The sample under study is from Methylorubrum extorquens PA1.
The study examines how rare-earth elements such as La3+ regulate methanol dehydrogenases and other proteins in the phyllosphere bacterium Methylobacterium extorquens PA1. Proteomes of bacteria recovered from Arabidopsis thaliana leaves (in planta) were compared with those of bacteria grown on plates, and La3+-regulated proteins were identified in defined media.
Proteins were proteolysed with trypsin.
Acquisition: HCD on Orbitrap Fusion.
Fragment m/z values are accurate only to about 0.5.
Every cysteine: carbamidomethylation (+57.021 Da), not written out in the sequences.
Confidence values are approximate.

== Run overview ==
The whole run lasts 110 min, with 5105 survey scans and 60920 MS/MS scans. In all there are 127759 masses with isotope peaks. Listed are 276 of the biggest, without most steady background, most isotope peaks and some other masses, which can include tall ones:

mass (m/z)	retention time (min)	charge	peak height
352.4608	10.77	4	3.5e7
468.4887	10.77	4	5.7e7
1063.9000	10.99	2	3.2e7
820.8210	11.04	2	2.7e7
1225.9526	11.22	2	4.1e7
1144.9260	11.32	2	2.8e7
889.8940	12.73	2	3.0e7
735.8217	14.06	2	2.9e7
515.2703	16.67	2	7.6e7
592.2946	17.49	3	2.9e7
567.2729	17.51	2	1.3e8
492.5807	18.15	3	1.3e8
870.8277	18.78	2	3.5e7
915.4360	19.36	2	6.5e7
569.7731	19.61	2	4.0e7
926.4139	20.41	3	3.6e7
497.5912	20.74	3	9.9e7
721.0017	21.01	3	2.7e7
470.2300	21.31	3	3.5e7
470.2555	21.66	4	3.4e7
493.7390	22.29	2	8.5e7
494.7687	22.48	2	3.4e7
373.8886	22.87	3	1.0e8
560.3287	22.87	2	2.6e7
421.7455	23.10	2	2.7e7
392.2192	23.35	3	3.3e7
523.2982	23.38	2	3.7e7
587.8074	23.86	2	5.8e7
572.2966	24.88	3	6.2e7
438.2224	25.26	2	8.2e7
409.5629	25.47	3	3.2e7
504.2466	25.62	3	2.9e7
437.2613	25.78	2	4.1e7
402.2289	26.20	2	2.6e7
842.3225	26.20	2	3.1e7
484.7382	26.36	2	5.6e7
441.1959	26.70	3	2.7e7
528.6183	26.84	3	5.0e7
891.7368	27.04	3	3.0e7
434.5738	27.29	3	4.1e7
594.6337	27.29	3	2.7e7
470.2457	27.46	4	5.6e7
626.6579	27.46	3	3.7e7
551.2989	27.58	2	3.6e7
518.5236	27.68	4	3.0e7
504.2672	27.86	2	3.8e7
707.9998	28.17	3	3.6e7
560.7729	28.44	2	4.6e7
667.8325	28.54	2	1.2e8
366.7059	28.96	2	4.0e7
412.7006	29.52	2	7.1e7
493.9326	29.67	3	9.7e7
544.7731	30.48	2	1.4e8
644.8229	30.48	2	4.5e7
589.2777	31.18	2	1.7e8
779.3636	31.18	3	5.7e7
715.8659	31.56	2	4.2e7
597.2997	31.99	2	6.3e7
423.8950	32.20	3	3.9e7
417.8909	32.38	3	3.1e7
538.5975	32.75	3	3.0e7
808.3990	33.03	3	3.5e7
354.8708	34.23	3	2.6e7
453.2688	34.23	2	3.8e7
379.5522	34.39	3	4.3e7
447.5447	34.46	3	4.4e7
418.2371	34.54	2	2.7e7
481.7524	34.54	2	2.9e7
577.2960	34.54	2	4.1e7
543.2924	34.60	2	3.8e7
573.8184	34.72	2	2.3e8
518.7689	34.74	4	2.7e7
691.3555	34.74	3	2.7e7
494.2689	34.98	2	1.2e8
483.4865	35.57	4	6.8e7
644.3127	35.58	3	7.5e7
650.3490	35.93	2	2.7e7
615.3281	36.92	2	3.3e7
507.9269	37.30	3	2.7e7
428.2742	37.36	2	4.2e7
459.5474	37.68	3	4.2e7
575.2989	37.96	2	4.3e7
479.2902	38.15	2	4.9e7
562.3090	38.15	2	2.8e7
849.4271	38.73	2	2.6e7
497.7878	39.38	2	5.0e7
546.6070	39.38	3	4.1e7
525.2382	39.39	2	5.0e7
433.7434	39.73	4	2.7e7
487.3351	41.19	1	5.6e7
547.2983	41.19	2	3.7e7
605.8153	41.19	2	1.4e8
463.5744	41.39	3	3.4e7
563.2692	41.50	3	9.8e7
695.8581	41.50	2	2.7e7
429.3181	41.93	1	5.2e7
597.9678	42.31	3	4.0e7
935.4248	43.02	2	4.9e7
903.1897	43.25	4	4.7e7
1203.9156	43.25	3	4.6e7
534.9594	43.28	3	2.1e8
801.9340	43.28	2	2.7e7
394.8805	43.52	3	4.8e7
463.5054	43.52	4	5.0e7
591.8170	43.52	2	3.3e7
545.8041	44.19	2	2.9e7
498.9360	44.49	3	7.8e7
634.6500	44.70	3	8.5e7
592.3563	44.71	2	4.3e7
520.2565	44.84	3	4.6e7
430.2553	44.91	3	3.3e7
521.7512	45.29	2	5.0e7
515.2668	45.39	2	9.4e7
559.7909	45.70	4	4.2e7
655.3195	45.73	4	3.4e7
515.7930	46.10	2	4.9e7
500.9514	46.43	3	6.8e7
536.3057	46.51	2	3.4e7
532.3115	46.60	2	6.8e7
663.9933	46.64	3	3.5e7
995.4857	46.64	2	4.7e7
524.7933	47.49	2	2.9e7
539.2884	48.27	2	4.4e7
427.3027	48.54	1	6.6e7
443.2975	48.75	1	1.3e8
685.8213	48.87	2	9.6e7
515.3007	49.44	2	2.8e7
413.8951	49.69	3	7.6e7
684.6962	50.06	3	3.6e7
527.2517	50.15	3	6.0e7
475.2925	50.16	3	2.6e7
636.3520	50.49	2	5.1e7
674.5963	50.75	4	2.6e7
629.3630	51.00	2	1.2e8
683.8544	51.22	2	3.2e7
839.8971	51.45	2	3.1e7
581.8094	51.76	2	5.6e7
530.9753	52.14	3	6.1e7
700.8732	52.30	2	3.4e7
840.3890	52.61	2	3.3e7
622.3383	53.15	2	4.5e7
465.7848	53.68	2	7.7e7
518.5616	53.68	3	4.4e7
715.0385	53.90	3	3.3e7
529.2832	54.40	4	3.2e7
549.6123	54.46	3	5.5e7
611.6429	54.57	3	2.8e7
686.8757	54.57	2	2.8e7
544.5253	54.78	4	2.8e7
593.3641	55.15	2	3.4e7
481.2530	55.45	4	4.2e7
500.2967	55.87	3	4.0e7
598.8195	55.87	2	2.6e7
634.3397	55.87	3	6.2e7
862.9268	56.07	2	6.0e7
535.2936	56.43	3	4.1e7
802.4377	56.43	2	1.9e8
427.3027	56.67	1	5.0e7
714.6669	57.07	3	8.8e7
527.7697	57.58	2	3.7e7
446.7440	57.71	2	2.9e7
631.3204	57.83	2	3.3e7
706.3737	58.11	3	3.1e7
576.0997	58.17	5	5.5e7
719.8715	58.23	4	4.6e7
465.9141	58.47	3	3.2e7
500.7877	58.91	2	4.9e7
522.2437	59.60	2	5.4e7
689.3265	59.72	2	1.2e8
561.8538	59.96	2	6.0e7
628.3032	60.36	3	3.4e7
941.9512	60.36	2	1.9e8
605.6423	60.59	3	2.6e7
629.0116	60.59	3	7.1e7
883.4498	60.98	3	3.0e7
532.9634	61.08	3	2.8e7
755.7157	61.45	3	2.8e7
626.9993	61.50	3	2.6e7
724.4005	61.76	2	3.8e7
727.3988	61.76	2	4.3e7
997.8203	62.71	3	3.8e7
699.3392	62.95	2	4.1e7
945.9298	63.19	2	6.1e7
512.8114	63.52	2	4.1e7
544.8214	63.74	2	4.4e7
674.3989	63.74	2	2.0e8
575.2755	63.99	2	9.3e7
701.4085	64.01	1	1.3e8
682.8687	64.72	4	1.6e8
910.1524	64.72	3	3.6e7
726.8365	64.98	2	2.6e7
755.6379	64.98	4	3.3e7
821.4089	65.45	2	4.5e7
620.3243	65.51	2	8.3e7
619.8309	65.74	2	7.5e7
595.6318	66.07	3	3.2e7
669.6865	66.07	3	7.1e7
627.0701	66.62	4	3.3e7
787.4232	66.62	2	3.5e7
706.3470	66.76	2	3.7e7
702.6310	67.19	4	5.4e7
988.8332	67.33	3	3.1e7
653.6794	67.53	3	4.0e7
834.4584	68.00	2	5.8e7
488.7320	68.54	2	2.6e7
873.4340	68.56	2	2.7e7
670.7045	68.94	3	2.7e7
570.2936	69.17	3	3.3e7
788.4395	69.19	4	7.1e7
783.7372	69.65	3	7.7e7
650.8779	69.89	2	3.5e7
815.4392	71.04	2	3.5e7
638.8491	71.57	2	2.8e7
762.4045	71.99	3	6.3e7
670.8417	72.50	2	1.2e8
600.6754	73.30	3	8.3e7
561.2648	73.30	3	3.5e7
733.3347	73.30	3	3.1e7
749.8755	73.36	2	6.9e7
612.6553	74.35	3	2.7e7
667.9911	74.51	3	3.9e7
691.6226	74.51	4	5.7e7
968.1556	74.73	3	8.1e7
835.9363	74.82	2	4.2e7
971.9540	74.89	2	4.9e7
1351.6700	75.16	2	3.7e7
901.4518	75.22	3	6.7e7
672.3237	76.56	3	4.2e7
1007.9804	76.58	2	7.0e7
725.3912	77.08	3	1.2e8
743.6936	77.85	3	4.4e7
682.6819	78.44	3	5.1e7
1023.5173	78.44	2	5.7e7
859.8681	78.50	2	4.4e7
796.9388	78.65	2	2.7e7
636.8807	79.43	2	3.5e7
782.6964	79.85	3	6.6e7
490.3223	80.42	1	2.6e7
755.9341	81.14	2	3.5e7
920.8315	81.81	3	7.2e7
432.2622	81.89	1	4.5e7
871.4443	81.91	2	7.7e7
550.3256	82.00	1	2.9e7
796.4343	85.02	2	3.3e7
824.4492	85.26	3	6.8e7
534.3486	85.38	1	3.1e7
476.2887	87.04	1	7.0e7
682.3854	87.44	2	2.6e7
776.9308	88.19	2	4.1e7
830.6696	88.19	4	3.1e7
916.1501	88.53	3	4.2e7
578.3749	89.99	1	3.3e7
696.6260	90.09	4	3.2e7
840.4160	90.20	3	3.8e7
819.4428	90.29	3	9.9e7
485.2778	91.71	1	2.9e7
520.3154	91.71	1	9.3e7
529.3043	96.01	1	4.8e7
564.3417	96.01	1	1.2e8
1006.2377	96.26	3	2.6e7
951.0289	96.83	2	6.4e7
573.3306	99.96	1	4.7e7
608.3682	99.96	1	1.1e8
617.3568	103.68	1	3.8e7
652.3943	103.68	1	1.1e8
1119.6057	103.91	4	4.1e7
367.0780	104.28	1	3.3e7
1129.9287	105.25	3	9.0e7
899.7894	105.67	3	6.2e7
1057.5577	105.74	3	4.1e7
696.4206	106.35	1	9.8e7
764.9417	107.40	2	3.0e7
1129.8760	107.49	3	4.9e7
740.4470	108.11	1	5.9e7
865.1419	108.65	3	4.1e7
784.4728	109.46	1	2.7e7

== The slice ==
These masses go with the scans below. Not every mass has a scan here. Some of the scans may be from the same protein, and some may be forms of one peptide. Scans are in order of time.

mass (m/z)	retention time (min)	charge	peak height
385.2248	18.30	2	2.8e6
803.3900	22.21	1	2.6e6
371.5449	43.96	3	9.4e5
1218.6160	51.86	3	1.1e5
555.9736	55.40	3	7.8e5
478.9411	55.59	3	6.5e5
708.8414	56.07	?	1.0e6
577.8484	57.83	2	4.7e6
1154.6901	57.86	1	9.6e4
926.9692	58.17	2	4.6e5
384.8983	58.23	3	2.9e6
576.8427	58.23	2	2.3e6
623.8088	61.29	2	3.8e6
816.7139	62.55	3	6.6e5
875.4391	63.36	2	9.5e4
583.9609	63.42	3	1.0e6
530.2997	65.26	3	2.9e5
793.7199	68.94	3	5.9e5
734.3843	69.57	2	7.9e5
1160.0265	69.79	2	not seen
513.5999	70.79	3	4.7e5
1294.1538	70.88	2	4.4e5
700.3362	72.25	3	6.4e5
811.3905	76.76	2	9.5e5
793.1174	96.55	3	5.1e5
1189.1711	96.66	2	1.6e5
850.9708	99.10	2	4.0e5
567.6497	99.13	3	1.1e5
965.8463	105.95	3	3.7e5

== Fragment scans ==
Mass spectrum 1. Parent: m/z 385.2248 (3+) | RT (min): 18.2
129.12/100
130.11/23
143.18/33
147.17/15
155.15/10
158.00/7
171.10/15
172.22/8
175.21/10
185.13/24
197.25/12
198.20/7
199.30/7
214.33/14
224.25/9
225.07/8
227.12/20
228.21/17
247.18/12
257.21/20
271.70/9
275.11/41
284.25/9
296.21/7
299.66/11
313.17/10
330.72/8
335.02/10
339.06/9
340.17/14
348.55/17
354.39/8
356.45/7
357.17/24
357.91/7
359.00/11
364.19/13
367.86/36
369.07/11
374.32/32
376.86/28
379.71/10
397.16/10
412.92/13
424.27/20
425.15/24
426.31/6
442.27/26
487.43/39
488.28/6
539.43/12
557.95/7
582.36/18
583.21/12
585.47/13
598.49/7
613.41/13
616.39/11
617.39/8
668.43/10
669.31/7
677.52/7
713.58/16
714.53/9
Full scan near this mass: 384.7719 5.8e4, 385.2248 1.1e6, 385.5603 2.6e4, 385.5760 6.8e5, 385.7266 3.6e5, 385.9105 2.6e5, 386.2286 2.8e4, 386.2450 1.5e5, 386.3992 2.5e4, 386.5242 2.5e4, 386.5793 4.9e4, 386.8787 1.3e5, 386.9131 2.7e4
Explained peaks: -
Possible peptides: no reliable match

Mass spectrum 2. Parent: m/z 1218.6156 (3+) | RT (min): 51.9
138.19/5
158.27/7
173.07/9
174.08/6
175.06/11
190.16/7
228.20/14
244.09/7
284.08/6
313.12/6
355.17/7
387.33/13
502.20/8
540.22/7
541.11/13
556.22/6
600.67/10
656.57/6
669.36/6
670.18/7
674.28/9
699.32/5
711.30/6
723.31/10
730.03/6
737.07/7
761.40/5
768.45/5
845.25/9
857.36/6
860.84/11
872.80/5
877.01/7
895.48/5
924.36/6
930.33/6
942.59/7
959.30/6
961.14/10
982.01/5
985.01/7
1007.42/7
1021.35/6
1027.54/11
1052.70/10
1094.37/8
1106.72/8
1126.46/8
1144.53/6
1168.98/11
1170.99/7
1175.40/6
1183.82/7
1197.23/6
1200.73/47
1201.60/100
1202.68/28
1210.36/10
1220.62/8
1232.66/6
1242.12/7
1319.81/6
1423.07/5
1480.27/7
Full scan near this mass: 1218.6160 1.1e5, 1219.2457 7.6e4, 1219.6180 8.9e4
Explained peaks: -
Possible peptides: unknown

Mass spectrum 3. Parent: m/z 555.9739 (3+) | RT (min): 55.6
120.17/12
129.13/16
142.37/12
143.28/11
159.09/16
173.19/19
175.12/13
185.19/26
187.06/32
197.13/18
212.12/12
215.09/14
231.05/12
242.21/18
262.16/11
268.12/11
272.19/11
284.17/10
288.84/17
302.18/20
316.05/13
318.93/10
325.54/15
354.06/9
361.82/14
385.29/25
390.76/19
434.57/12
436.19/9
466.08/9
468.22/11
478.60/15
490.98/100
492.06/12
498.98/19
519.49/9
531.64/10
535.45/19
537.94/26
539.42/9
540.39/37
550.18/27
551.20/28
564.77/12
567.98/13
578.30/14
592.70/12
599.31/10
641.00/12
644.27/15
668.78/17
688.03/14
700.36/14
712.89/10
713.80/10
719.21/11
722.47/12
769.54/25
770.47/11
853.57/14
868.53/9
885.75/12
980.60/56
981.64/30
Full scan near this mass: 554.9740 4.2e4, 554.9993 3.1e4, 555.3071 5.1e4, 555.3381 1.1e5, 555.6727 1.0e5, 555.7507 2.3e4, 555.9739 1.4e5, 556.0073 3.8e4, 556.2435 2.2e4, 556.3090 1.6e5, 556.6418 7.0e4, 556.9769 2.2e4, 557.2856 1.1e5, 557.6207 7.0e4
Explained peaks:
ion	m/z
y1 +R	175.12
y4 +GGF	436.19
y5 +V	535.45
y7 +PH	769.54
y9 +PN	980.60
y9^2+	490.98
y10^2+ +V	540.39
b2 +IT	215.09
b2-18	197.13
a2	187.06
parent-18^3+	550.18
immonium F	120.17
y7 M+1	770.47
y9 M+1	981.64
Possible peptides:
#1 ITATSIVPNPHVGGFR	0.95

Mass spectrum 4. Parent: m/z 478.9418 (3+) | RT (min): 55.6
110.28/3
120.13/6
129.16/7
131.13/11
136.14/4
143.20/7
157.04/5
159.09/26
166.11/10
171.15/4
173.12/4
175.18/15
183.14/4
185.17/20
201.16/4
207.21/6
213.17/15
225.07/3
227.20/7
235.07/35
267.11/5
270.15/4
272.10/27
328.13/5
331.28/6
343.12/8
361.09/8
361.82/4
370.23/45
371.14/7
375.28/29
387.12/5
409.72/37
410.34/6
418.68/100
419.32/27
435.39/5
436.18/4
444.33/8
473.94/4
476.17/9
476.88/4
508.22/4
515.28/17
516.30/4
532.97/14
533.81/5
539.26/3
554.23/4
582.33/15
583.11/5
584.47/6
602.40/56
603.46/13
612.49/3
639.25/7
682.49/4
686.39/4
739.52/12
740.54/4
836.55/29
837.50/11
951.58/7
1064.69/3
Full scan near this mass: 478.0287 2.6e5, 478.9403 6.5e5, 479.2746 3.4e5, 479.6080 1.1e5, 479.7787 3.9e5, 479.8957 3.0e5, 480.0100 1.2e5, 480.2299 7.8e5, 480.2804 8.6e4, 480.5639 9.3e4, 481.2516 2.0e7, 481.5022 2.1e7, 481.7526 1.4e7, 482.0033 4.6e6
Explained peaks:
ion	m/z
y1 +R	175.18
y3 +GV	331.28
y3^2+	166.11
y4 +I	444.33
y5 +A	515.28
y6 +S	602.40
y7 +H	739.52
y7^2+	370.23
y8 +P	836.55
y8^2+	418.68
y9 +D	951.58
y9^2+	476.17
y10 +L	1064.69
y10^2+	532.97
y11^2+ +V	582.33
b2 +TG	159.09
b3 +L	272.10
y6-18	584.47
y8-18^2+	409.72
a2	131.13
y5 M+1	516.30
y6 M+1	603.46
y7 M+1	740.54
y8 M+1	837.50
Possible peptides:
#1 TGLVLDPHSAIGVR	0.99

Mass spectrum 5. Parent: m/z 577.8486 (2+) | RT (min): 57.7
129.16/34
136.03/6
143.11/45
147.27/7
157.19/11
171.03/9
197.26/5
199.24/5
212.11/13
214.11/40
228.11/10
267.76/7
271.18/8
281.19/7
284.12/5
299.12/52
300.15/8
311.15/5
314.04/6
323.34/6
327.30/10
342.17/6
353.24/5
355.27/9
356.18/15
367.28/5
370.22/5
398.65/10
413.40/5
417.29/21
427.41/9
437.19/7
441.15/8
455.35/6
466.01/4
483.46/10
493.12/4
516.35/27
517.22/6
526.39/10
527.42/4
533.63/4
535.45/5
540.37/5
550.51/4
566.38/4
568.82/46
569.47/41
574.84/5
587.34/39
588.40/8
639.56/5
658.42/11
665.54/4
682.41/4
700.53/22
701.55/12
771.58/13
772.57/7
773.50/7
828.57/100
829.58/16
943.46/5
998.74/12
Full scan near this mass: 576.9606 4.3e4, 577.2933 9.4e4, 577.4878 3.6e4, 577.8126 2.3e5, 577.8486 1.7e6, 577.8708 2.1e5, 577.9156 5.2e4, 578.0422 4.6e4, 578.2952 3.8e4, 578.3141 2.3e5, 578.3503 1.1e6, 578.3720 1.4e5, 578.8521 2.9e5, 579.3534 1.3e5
Explained peaks:
ion	m/z
y1 +K	147.27
y4 +GNV	417.29
y5 +V	516.35
y6 +A	587.34
y7 +L	700.53
y8 +A	771.58
y9 +G	828.57
y11 +GI	998.74
b2 +GV	157.19
b3 +G	214.11
b4 +I	327.30
b6 +GA	455.35
b8 +LA	639.56
b5-17	367.28
b7-18	550.51
a2	129.16
parent-18^2+	568.82
y5 M+1	517.22
y6 M+1	588.40
y7 M+1	701.55
y8 M+1	772.57
y9 M+1	829.58
Possible peptides:
#1 GVGIGALAVGNVK	0.99

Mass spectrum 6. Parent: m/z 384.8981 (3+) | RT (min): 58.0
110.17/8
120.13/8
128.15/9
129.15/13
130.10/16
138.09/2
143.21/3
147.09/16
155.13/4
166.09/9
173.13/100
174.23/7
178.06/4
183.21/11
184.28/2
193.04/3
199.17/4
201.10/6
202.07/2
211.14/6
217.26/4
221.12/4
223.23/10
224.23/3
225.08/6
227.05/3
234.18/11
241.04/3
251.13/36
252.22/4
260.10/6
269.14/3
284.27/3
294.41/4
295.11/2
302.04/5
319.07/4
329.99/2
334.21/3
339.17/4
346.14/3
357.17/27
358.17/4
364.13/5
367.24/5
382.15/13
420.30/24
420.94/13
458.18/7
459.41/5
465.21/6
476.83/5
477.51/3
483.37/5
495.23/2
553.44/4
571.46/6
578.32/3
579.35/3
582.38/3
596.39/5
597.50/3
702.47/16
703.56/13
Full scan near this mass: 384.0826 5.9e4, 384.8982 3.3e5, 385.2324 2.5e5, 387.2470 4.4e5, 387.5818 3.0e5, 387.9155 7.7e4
Explained peaks:
ion	m/z
y1 +K	147.09
y2 +L	260.10
y3 +P	357.17
y4 +T	458.18
y5 +L	571.46
y6 +M	702.47
y7^2+ +H	420.30
b2 +SI	201.10
b5 +LHM	582.38
y1-18	129.15
y1-17	130.10
b2-18	183.21
a2	173.13
immonium H	110.17
y3 M+1	358.17
Possible peptides:
#1 SILHMLTPLK	0.99

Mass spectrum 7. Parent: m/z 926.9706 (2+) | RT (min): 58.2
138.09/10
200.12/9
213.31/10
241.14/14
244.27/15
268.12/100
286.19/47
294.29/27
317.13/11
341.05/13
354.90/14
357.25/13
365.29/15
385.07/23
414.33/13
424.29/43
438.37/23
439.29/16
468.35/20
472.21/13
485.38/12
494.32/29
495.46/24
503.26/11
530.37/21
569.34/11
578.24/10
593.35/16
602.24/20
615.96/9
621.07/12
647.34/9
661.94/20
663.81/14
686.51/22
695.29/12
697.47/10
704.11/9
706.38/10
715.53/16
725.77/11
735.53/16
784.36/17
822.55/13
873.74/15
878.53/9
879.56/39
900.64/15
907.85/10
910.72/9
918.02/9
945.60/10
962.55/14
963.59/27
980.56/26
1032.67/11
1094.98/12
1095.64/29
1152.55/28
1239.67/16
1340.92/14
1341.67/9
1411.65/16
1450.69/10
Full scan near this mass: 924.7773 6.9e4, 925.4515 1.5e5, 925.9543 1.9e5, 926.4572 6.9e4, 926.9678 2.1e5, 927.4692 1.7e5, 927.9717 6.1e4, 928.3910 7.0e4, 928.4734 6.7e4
Explained peaks:
ion	m/z
y2 +FK	294.29
y3 +A	365.29
y4 +E	494.32
y5 +V	593.35
y7 +AA	735.53
y8 +S	822.55
y9 +G	879.56
y10 +T	980.56
y11 +D	1095.64
y12 +G	1152.55
y13 +S	1239.67
y15 +AT	1411.65
y15^2+	706.38
b3 +ATI	286.19
y10-18	962.55
y16-18	1450.69
b3-18	268.12
b5-18	424.29
b16-18	1341.67
a4	357.25
a5	414.33
a6	485.38
parent-18^2+	918.02
Possible peptides:
#1 ATIVGATSGDTGSAAVEAFK	0.99

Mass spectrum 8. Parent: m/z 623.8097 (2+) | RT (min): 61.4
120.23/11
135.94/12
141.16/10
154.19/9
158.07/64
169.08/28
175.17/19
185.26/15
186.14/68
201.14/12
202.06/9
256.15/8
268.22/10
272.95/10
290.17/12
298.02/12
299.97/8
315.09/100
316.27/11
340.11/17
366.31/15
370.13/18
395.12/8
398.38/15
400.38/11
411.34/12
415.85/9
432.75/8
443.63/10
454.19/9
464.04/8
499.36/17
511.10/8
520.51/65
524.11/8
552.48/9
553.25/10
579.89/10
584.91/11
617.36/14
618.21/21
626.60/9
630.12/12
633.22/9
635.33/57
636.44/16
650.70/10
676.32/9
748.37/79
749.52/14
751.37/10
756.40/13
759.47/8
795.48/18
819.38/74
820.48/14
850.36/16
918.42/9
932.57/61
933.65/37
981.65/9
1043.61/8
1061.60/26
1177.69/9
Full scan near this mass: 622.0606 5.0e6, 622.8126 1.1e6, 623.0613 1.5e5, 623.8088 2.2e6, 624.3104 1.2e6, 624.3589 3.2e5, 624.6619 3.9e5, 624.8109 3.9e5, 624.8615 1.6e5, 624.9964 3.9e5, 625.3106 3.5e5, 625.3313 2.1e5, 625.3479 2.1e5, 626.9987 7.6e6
Explained peaks:
ion	m/z
y1 +R	175.17
y2 +D	290.17
y5 +DMV	635.33
y6 +L	748.37
y7 +A	819.38
y8 +L	932.57
y9 +E	1061.60
b2 +NA	186.14
b3 +E	315.09
b5 +LA	499.36
y5-18	617.36
y9-18	1043.61
b2-17	169.08
a2	158.07
y5 M+1	636.44
y6 M+1	749.52
y7 M+1	820.48
y8 M+1	933.65
Possible peptides:
#1 NAELALDMVDR	0.99

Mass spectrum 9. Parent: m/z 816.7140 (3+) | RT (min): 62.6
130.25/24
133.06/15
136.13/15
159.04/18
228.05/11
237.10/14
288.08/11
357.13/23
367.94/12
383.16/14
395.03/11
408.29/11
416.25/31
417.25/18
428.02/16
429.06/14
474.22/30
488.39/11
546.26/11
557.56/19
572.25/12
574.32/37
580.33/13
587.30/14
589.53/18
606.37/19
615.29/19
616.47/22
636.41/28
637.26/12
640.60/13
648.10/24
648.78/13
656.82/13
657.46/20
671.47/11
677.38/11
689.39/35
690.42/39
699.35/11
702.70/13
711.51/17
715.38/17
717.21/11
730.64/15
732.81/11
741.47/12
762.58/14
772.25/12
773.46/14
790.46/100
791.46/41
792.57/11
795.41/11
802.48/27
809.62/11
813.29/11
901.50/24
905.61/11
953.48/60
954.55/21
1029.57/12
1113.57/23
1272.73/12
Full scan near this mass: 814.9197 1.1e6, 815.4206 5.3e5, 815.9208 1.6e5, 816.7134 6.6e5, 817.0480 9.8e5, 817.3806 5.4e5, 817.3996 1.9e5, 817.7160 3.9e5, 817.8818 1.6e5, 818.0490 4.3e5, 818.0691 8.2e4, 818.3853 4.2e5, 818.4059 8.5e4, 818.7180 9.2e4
Explained peaks:
ion	m/z
y4	416.25
y6 +SA	574.32
y7 +D	689.39
y8 +T	790.46
y9 +Y	953.48
y10 +C	1113.57
y12^2+ +AS	636.41
b10^2+	589.53
b5-17	587.30
b6-17	715.38
immonium Y	136.13
immonium W	159.04
y8 M+1	791.46
y9 M+1	954.55
Possible peptides:
#1 KSFIQQN[Deamidated]GWSASCYTDSAGALR	0.85

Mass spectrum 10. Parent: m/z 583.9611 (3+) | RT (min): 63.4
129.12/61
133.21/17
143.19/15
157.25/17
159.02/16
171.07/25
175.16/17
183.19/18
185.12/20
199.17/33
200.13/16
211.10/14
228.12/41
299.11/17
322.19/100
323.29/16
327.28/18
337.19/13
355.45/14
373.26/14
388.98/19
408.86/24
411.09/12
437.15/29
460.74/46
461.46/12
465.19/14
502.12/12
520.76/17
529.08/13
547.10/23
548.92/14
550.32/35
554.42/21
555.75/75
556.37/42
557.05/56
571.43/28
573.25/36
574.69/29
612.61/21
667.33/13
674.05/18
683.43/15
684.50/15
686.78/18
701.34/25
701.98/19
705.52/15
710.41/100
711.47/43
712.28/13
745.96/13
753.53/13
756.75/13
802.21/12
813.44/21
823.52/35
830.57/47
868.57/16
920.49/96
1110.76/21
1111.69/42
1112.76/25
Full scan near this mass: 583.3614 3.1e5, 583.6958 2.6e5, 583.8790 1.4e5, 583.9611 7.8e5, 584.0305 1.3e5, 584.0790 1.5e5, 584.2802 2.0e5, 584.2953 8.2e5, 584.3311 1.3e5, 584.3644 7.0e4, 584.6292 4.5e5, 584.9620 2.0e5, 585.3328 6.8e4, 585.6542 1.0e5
Explained peaks:
ion	m/z
y1 +R	175.16
y2 +F	322.19
y3 +D	437.15
y4 +L	550.32
y5 +C	710.41
y6 +L	823.52
y7 +P	920.49
y7^2+	460.74
y12^2+	745.96
b3 +KML	373.26
b4 +E	502.12
b5 +A	573.25
b6 +Q	701.34
b7 +E	830.57
b9^2+ +PL	520.76
b6-18	683.43
y5 M+1	711.47
Possible peptides:
#1 KMLEAQEPLCLDFR	0.99

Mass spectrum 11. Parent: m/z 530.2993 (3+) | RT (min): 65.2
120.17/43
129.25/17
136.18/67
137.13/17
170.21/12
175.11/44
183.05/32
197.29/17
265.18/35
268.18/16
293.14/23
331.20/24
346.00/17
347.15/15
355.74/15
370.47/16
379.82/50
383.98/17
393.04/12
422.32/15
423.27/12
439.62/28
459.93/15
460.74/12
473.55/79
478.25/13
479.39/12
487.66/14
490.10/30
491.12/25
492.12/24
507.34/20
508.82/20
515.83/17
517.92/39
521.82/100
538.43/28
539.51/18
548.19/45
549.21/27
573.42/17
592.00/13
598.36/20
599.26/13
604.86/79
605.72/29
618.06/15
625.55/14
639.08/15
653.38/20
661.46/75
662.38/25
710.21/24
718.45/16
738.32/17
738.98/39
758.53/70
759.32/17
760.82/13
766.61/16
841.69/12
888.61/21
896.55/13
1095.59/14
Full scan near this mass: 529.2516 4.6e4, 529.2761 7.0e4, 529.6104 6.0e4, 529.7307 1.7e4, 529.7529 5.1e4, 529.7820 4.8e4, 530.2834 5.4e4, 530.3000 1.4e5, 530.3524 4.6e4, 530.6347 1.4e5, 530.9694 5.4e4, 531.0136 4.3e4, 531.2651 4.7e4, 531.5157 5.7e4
Explained peaks:
ion	m/z
y1 +R	175.11
y5^2+	331.20
y6 +P	758.53
y6^2+	379.82
y9 +EAH	1095.59
y10^2+ +L	604.86
y12^2+ +PL	710.21
y13^2+ +G	738.32
b3 +IGP	268.18
y4 or y9^2+	548.19
y5 or y11^2+	661.46
immonium F	120.17
Possible peptides:
#1 IGPLLEAHPIFPER	0.99

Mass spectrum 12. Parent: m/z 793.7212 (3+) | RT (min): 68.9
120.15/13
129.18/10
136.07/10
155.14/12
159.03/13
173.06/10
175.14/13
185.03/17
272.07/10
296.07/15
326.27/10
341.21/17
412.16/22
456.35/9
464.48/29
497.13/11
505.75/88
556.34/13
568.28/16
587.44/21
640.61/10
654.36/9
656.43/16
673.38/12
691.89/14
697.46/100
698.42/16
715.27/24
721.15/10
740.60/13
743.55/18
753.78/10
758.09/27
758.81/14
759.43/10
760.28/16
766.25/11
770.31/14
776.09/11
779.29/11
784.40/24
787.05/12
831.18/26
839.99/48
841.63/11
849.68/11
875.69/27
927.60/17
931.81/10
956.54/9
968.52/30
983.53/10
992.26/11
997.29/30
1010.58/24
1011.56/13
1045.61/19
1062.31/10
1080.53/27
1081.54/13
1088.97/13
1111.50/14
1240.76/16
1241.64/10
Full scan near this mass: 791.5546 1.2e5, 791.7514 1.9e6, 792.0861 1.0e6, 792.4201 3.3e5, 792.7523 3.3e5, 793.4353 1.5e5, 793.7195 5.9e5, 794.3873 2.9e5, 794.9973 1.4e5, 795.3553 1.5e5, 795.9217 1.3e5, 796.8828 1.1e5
Explained peaks: -
Possible peptides: no reliable match

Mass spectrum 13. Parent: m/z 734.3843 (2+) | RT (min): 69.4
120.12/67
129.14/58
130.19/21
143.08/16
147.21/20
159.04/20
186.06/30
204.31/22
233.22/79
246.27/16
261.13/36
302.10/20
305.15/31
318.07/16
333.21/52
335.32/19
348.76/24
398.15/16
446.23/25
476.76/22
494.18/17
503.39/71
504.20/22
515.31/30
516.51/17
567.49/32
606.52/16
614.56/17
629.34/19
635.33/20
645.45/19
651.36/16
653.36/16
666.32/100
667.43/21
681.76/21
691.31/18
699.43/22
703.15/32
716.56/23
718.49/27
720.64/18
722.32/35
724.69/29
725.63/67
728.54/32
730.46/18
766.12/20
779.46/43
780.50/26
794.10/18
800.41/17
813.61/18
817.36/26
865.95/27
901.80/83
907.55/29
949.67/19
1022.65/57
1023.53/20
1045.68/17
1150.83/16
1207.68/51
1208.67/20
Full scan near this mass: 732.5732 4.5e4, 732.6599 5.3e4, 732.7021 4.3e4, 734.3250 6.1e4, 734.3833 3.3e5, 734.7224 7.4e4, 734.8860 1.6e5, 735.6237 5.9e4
Explained peaks:
ion	m/z
y2 +AR	246.27
y3 +S	333.21
y5 +GL	503.39
y6 +Y	666.32
y7 +L	779.46
y8 +Q	907.55
y9 +D	1022.65
y11 +GQ	1207.68
b2 +FL	261.13
a2	233.22
y4 or b4	446.23
parent-18^2+	725.63
y5 M+1	504.20
y6 M+1	667.43
y7 M+1	780.50
y9 M+1	1023.53
y11 M+1	1208.67
Possible peptides:
#1 FLGQDQLYGLSAR	0.99

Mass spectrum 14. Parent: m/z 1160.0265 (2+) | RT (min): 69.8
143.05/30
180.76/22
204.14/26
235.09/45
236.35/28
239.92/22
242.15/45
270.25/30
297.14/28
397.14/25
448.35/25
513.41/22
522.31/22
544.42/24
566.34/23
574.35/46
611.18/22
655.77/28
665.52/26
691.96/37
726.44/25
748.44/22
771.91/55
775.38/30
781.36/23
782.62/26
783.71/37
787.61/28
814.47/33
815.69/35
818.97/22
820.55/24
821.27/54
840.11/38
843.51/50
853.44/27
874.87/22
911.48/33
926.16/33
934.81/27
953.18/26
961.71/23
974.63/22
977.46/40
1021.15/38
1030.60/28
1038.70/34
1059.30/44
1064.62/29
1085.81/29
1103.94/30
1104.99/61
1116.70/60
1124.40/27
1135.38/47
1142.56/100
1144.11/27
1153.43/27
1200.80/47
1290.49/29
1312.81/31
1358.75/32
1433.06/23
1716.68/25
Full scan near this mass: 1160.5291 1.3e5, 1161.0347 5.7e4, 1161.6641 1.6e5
Explained peaks:
ion	m/z
y6	574.35
y11	1200.80
y13 +SA	1358.75
y20^2+	1116.70
b2 +SF	235.09
b7	775.38
b8 +W	961.71
y2-18	270.25
b9-18	1030.60
a4	448.35
Possible peptides:
#1 SFIQQNGWSASCYTDSAGALR	0.90

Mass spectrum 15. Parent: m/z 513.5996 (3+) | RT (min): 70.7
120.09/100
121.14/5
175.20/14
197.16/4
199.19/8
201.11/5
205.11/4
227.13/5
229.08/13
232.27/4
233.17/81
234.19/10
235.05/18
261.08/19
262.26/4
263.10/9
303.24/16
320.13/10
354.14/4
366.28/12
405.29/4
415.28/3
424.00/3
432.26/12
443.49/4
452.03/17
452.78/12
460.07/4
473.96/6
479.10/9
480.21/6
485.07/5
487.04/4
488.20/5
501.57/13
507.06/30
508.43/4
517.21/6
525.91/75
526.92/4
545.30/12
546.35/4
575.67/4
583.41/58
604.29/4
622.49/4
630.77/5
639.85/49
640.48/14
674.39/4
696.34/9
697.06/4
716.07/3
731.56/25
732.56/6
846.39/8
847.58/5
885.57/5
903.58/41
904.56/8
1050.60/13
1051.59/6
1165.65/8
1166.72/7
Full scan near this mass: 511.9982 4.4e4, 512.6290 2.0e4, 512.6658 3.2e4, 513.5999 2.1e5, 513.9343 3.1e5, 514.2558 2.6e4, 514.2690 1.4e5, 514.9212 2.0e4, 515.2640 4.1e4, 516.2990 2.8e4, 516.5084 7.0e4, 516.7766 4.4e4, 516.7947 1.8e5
Explained peaks:
ion	m/z
y1 +R	175.20
y2 +K	303.24
y3 +E	432.26
y4 +L	545.30
y5 +E	674.39
y6 +G	731.56
y6^2+	366.28
y7 +D	846.39
y7^2+	424.00
y8 +G	903.58
y8^2+	452.03
y9 +F	1050.60
y9^2+	525.91
y10 +D	1165.65
y10^2+	583.41
y11^2+ +I	639.85
y12^2+ +L	696.34
b2 +FL	261.08
a2	233.17
immonium F	120.09
y4 M+1	546.35
y6 M+1	732.56
y7 M+1	847.58
y8 M+1	904.56
y9 M+1	1051.59
y10 M+1	1166.72
Possible peptides:
#1 FLIDFGDGELEKR	0.99

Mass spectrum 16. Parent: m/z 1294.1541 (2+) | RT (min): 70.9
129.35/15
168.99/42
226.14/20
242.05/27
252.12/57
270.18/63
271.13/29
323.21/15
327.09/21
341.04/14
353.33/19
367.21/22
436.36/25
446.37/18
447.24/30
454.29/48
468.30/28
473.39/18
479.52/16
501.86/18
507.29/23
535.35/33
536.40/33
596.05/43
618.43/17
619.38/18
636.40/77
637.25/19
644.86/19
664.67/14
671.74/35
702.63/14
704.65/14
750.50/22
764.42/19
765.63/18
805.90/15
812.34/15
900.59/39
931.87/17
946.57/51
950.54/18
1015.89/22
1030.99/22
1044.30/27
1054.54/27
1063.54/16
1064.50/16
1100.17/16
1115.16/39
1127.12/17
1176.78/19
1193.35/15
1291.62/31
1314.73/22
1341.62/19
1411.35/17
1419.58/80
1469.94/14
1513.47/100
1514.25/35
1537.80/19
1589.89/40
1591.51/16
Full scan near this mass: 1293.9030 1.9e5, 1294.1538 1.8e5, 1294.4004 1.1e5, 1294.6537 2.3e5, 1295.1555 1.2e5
Explained peaks: -
Possible peptides: unassigned

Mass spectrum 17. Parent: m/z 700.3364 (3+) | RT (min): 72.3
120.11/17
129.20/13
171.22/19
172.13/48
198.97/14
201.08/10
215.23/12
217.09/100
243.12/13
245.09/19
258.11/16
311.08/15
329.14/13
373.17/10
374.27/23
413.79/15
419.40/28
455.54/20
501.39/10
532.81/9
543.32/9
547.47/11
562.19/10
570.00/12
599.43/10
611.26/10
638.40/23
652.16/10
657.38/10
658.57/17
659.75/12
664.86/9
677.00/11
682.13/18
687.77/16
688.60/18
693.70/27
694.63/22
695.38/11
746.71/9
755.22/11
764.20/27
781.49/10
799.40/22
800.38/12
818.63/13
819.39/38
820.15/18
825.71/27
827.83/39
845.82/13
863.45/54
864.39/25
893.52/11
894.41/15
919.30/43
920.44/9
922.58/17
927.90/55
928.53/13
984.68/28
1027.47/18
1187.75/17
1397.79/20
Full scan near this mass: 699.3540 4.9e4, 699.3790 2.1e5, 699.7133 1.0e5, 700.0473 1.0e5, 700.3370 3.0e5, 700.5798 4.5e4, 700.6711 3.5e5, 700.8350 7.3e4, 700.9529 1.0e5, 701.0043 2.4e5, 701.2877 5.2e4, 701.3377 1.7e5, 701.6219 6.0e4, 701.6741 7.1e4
Explained peaks:
ion	m/z
y5	652.16
y8 +LDF	1027.47
y9 +C	1187.75
y11 +PL	1397.79
y12^2+ +E	764.20
y13^2+ +Q	827.83
y14^2+ +A	863.45
y15^2+ +E	927.90
y16^2+ +L	984.68
b2 +ML	245.09
b3 +E	374.27
y1-18	129.20
b8-18	894.41
a2	217.09
y6-18 or b7-18	781.49
y6 or b7	799.40
y13-18^2+ or y13-17^2+	819.39
immonium F	120.11
Possible peptides:
#1 MLEAQEPLCLDFRDAYK	0.99

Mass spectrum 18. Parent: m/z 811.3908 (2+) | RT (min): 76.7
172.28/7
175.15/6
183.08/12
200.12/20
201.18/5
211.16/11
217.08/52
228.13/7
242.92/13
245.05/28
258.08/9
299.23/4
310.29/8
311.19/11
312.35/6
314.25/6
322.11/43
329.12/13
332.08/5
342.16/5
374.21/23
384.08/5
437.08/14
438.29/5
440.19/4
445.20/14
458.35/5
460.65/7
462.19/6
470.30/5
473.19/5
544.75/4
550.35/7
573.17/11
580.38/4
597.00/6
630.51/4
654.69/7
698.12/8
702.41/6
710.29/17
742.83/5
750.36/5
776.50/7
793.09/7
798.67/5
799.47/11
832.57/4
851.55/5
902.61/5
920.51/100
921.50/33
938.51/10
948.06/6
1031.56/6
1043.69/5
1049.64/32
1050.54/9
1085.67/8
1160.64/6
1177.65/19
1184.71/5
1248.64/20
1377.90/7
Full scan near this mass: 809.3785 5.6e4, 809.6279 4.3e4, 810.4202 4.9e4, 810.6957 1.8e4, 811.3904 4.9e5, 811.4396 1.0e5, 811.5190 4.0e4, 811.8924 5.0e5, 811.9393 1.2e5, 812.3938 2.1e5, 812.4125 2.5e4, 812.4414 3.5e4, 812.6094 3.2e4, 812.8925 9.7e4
Compared with scan 10, this peptide measures about 128.09 Da lighter. Recurring here: scan 10's y1, y2, y3, y4, y5, y7 and y7^2+. Shifted by that mass: that scan's b3 to 245.05 (b2 here), b4 to 374.21 (b3 here), b5 to 445.20 (b4 here), b6 to 573.17 (b5 here), b7 to 702.41 (b6 here).
Explained peaks:
ion	m/z
y1 +R	175.15
y2 +F	322.11
y3 +D	437.08
y4 +L	550.35
y5 +C	710.29
y7 +PL	920.51
y7^2+	460.65
y8 +E	1049.64
y9 +Q	1177.65
y10 +A	1248.64
b2 +ML	245.05
b3 +E	374.21
b4 +A	445.20
b5 +Q	573.17
b6 +E	702.41
b7 +P	799.47
y7-18	902.61
y8-18	1031.56
y9-17	1160.64
a2	217.08
y7 M+1	921.50
y8 M+1	1050.54
Possible peptides:
#1 MLEAQEPLCLDFR	0.99

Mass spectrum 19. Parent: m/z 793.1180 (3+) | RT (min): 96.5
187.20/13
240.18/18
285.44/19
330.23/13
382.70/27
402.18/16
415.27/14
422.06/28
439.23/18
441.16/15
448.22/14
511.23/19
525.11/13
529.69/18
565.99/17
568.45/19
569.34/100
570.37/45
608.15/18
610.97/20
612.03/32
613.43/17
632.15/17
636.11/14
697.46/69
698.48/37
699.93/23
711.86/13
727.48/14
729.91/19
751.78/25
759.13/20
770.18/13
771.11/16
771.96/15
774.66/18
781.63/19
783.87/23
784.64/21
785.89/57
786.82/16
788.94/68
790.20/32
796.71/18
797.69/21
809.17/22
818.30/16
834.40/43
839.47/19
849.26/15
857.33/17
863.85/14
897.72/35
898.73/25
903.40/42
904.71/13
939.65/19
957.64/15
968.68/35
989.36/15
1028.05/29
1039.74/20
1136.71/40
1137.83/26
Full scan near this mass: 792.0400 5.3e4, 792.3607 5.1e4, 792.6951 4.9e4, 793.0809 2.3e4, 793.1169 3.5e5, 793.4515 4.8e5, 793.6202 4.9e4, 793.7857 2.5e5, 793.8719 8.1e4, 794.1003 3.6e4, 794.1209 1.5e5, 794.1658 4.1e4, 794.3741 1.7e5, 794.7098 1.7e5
Explained peaks:
ion	m/z
y5	569.34
y5^2+	285.44
y6 +Q	697.46
y7 +V	796.71
y8 +T	897.72
y9 +A	968.68
y10 +A	1039.74
y11 +P	1136.71
b8	857.33
b4-18	439.23
b8-18	839.47
y5 M+1	570.37
y6 M+1	698.48
y8 M+1	898.73
y11 M+1	1137.83
Possible peptides:
#1 ELTIASELVVGEPAATVQPILAR	0.90

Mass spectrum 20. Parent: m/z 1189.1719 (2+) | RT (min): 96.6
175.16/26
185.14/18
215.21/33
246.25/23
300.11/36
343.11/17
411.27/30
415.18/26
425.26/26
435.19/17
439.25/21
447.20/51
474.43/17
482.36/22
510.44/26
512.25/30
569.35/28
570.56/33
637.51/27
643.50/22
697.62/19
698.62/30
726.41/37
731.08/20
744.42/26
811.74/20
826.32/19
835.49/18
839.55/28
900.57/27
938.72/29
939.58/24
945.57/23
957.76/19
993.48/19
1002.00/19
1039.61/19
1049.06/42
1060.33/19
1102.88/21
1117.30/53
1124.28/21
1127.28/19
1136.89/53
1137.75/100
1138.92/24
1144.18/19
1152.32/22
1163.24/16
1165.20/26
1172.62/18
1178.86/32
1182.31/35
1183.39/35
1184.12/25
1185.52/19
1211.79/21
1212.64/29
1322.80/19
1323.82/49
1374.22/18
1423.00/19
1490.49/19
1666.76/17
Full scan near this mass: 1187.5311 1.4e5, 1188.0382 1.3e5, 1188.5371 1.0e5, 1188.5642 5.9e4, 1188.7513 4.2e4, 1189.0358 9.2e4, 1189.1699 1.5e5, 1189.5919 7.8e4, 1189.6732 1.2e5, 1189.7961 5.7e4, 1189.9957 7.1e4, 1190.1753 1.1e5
Same neutral mass as scan 19, in a different charge state and at about the same time. Recurring here: that scan's y5, y6, y10 and y11.
Explained peaks:
ion	m/z
y1 +R	175.16
y2 +A	246.25
y5 +PIL	569.35
y6 +Q	697.62
y10	1039.61
y11 +P	1136.89
y13 +GE	1322.80
b7	744.42
b4-18	439.25
b5-18	510.44
b7-18	726.41
b8-18	839.55
b9-18	938.72
a2	215.21
Possible peptides:
#1 ELTIASELVVGEPAATVQPILAR	0.90

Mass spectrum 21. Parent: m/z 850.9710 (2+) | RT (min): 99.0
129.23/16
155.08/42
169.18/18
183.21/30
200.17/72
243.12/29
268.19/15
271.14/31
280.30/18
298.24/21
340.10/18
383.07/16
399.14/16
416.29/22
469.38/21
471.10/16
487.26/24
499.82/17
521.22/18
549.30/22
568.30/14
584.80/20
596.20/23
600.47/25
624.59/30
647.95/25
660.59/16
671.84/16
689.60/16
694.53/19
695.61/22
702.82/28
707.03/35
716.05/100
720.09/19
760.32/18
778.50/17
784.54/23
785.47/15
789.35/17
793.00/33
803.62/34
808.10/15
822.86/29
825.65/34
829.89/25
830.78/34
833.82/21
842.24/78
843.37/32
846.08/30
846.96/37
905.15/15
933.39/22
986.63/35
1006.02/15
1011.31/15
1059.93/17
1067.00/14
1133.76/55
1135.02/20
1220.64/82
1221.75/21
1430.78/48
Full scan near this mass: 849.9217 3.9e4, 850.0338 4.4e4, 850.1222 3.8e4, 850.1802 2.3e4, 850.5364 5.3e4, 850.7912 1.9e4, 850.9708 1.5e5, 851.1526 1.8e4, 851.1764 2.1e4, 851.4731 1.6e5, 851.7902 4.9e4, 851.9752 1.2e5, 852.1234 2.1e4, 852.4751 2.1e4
Explained peaks:
ion	m/z
y4	416.29
y5 +A	487.26
y6 +L	600.47
y8 +AL	784.54
y10 +SD	986.63
y11 +F	1133.76
y12 +S	1220.64
y14 +PL	1430.78
y14^2+	716.05
y17^2+ +AAA	822.86
b2 +GA	129.23
b3 +A	200.17
b4 +A	271.14
b7 +PLS	568.30
y5-18	469.38
y7-18	695.61
a4	243.12
parent-18^2+	842.24
y12 M+1	1221.75
Possible peptides:
#1 GAAAPLSFSDALLAGLAR	0.99

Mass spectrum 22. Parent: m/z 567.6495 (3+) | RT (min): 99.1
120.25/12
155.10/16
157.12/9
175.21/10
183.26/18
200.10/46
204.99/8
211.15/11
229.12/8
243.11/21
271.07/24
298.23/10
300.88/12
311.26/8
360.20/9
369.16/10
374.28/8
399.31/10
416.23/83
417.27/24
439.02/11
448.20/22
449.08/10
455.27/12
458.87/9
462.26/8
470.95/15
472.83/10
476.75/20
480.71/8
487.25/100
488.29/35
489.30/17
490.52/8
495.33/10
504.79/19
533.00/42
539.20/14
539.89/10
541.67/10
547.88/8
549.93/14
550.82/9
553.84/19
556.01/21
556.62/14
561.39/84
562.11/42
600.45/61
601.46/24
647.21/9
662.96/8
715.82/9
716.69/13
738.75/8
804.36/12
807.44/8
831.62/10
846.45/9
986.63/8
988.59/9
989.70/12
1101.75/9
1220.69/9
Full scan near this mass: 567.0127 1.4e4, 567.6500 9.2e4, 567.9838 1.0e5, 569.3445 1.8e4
The same neutral mass as scan 21, at another charge and at about the same time. Shared peaks include scan 21's b3, b4, y4, y5, y6, y10, y12 and y14^2+.
Explained peaks:
ion	m/z
y1 +R	175.21
y4 +GLA	416.23
y5 +A	487.25
y6 +L	600.45
y6^2+	300.88
y10	986.63
y12 +SF	1220.69
y14^2+ +PL	715.82
b3 +GAA	200.10
b4 +A	271.07
b11	988.59
y1-18	157.12
y2-17	229.12
b15-18^2+	662.96
a4	243.11
y4 M+1	417.27
y5 M+1	488.29
y6 M+1	601.46
Possible peptides:
#1 GAAAPLSFSDALLAGLAR	0.99

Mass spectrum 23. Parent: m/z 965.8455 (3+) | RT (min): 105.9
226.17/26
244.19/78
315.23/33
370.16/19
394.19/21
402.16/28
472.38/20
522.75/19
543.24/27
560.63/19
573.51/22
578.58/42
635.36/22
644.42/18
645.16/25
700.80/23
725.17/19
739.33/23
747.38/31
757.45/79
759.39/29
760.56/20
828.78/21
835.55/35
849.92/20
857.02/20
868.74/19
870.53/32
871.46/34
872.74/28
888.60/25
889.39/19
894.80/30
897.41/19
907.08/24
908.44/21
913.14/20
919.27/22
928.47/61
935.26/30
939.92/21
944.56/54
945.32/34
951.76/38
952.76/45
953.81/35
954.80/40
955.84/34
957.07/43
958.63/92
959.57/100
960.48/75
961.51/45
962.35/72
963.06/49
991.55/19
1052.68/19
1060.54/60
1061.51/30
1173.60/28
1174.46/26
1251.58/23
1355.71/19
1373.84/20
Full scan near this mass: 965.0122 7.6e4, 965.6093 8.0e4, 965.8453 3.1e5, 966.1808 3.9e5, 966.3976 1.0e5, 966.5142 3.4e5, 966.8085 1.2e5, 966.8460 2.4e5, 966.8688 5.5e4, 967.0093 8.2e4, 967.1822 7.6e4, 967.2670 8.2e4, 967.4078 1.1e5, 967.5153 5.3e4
Explained peaks:
ion	m/z
y2 +PK	244.19
y3 +A	315.23
y4 +S	402.16
y6 +LE	644.42
y7 +D	759.39
y8 +E	888.60
y9 +A	959.57
y10 +T	1060.54
y11 +L	1173.60
y13 +SI	1373.84
y17^2+	849.92
y20^2+ +SAG	957.07
b5	472.38
b6 +A	543.24
b8 +DV	757.45
b9 +I	870.53
y2-18	226.17
y8-17	871.46
y13-18	1355.71
b8-18	739.33
b11-18	1052.68
y9 M+1	960.48
y10 M+1	1061.51
y11 M+1	1174.46
Possible peptides:
#1 AAITDADVILSAGPAGVSILTAEDLESAPK	0.99

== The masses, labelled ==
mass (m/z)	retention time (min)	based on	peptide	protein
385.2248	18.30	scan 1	unassigned	-
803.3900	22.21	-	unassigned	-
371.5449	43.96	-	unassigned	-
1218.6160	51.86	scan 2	unassigned	-
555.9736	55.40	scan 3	ITATSIVPNPHVGGFR	Glucans biosynthesis protein G (A0AAX3WL59)
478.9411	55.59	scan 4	TGLVLDPHSAIGVR	Threonine synthase (A0A1S1P8E9)
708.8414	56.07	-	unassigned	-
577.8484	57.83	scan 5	GVGIGALAVGNVK	mtdB
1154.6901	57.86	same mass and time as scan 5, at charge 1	GVGIGALAVGNVK	mtdB
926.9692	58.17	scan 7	ATIVGATSGDTGSAAVEAFK	Threonine synthase (A0A1S1P8E9)
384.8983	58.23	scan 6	SILHMLTPLK	mtdB
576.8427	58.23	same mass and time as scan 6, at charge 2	SILHMLTPLK	mtdB
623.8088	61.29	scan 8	NAELALDMVDR	mtdB
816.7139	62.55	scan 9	KSFIQQN[Deamidated]GWSASCYTDSAGALR	Uncharacterized protein (A0AAX3WH19)
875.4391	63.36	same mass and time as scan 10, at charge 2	KMLEAQEPLCLDFR	mtdB
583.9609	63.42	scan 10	KMLEAQEPLCLDFR	mtdB
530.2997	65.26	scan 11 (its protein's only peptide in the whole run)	IGPLLEAHPIFPER	dapF (rests on one peptide)
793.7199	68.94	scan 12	unassigned	-
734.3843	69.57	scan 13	FLGQDQLYGLSAR	Glucans biosynthesis protein G (A0AAX3WL59)
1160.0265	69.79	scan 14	SFIQQNGWSASCYTDSAGALR	Uncharacterized protein (A0AAX3WH19)
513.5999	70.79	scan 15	FLIDFGDGELEKR	a variant or close relative of Glucans biosynthesis protein G (A0AAX3WL59)
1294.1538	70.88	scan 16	unassigned	-
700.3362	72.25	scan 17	MLEAQEPLCLDFRDAYK	mtdB
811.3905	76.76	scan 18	MLEAQEPLCLDFR	mtdB
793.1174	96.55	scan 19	ELTIASELVVGEPAATVQPILAR	Uncharacterized protein (A0AAX3WH19)
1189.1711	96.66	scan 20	ELTIASELVVGEPAATVQPILAR	Uncharacterized protein (A0AAX3WH19)
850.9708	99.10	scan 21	GAAAPLSFSDALLAGLAR	Threonine synthase (A0A1S1P8E9)
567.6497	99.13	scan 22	GAAAPLSFSDALLAGLAR	Threonine synthase (A0A1S1P8E9)
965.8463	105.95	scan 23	AAITDADVILSAGPAGVSILTAEDLESAPK	mtdB

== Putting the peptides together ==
- Scans 3, 13 and 15: 3 peptides of Glucans biosynthesis protein G (KEC54_11690, A0AAX3WL59, Methylorubrum extorquens) or of its close relatives.
- Scans 4, 7, 21 and 22: 3 peptides of Threonine synthase (BK022_13840, A0A1S1P8E9, Methylorubrum extorquens). These scans cover residues 8-25, 134-153 and 379-392 of its 470 residues.
- Scans 5, 6, 8, 10, 17, 18 and 23: 7 peptides of NAD(P)-dependent methylene tetrahydromethanopterin dehydrogenase (mtdB, A0A2N9ATT2, Methylorubrum extorquens). These scans cover residues 4-13, 69-79, 190-219, 251-263 and 273-290 of its 297 residues.
- Scans 9, 14, 19 and 20: 3 peptides of Uncharacterized protein (KEC54_04380, A0AAX3WH19, Methylorubrum extorquens). These scans cover residues 81-103 and 114-135 of its 146 residues.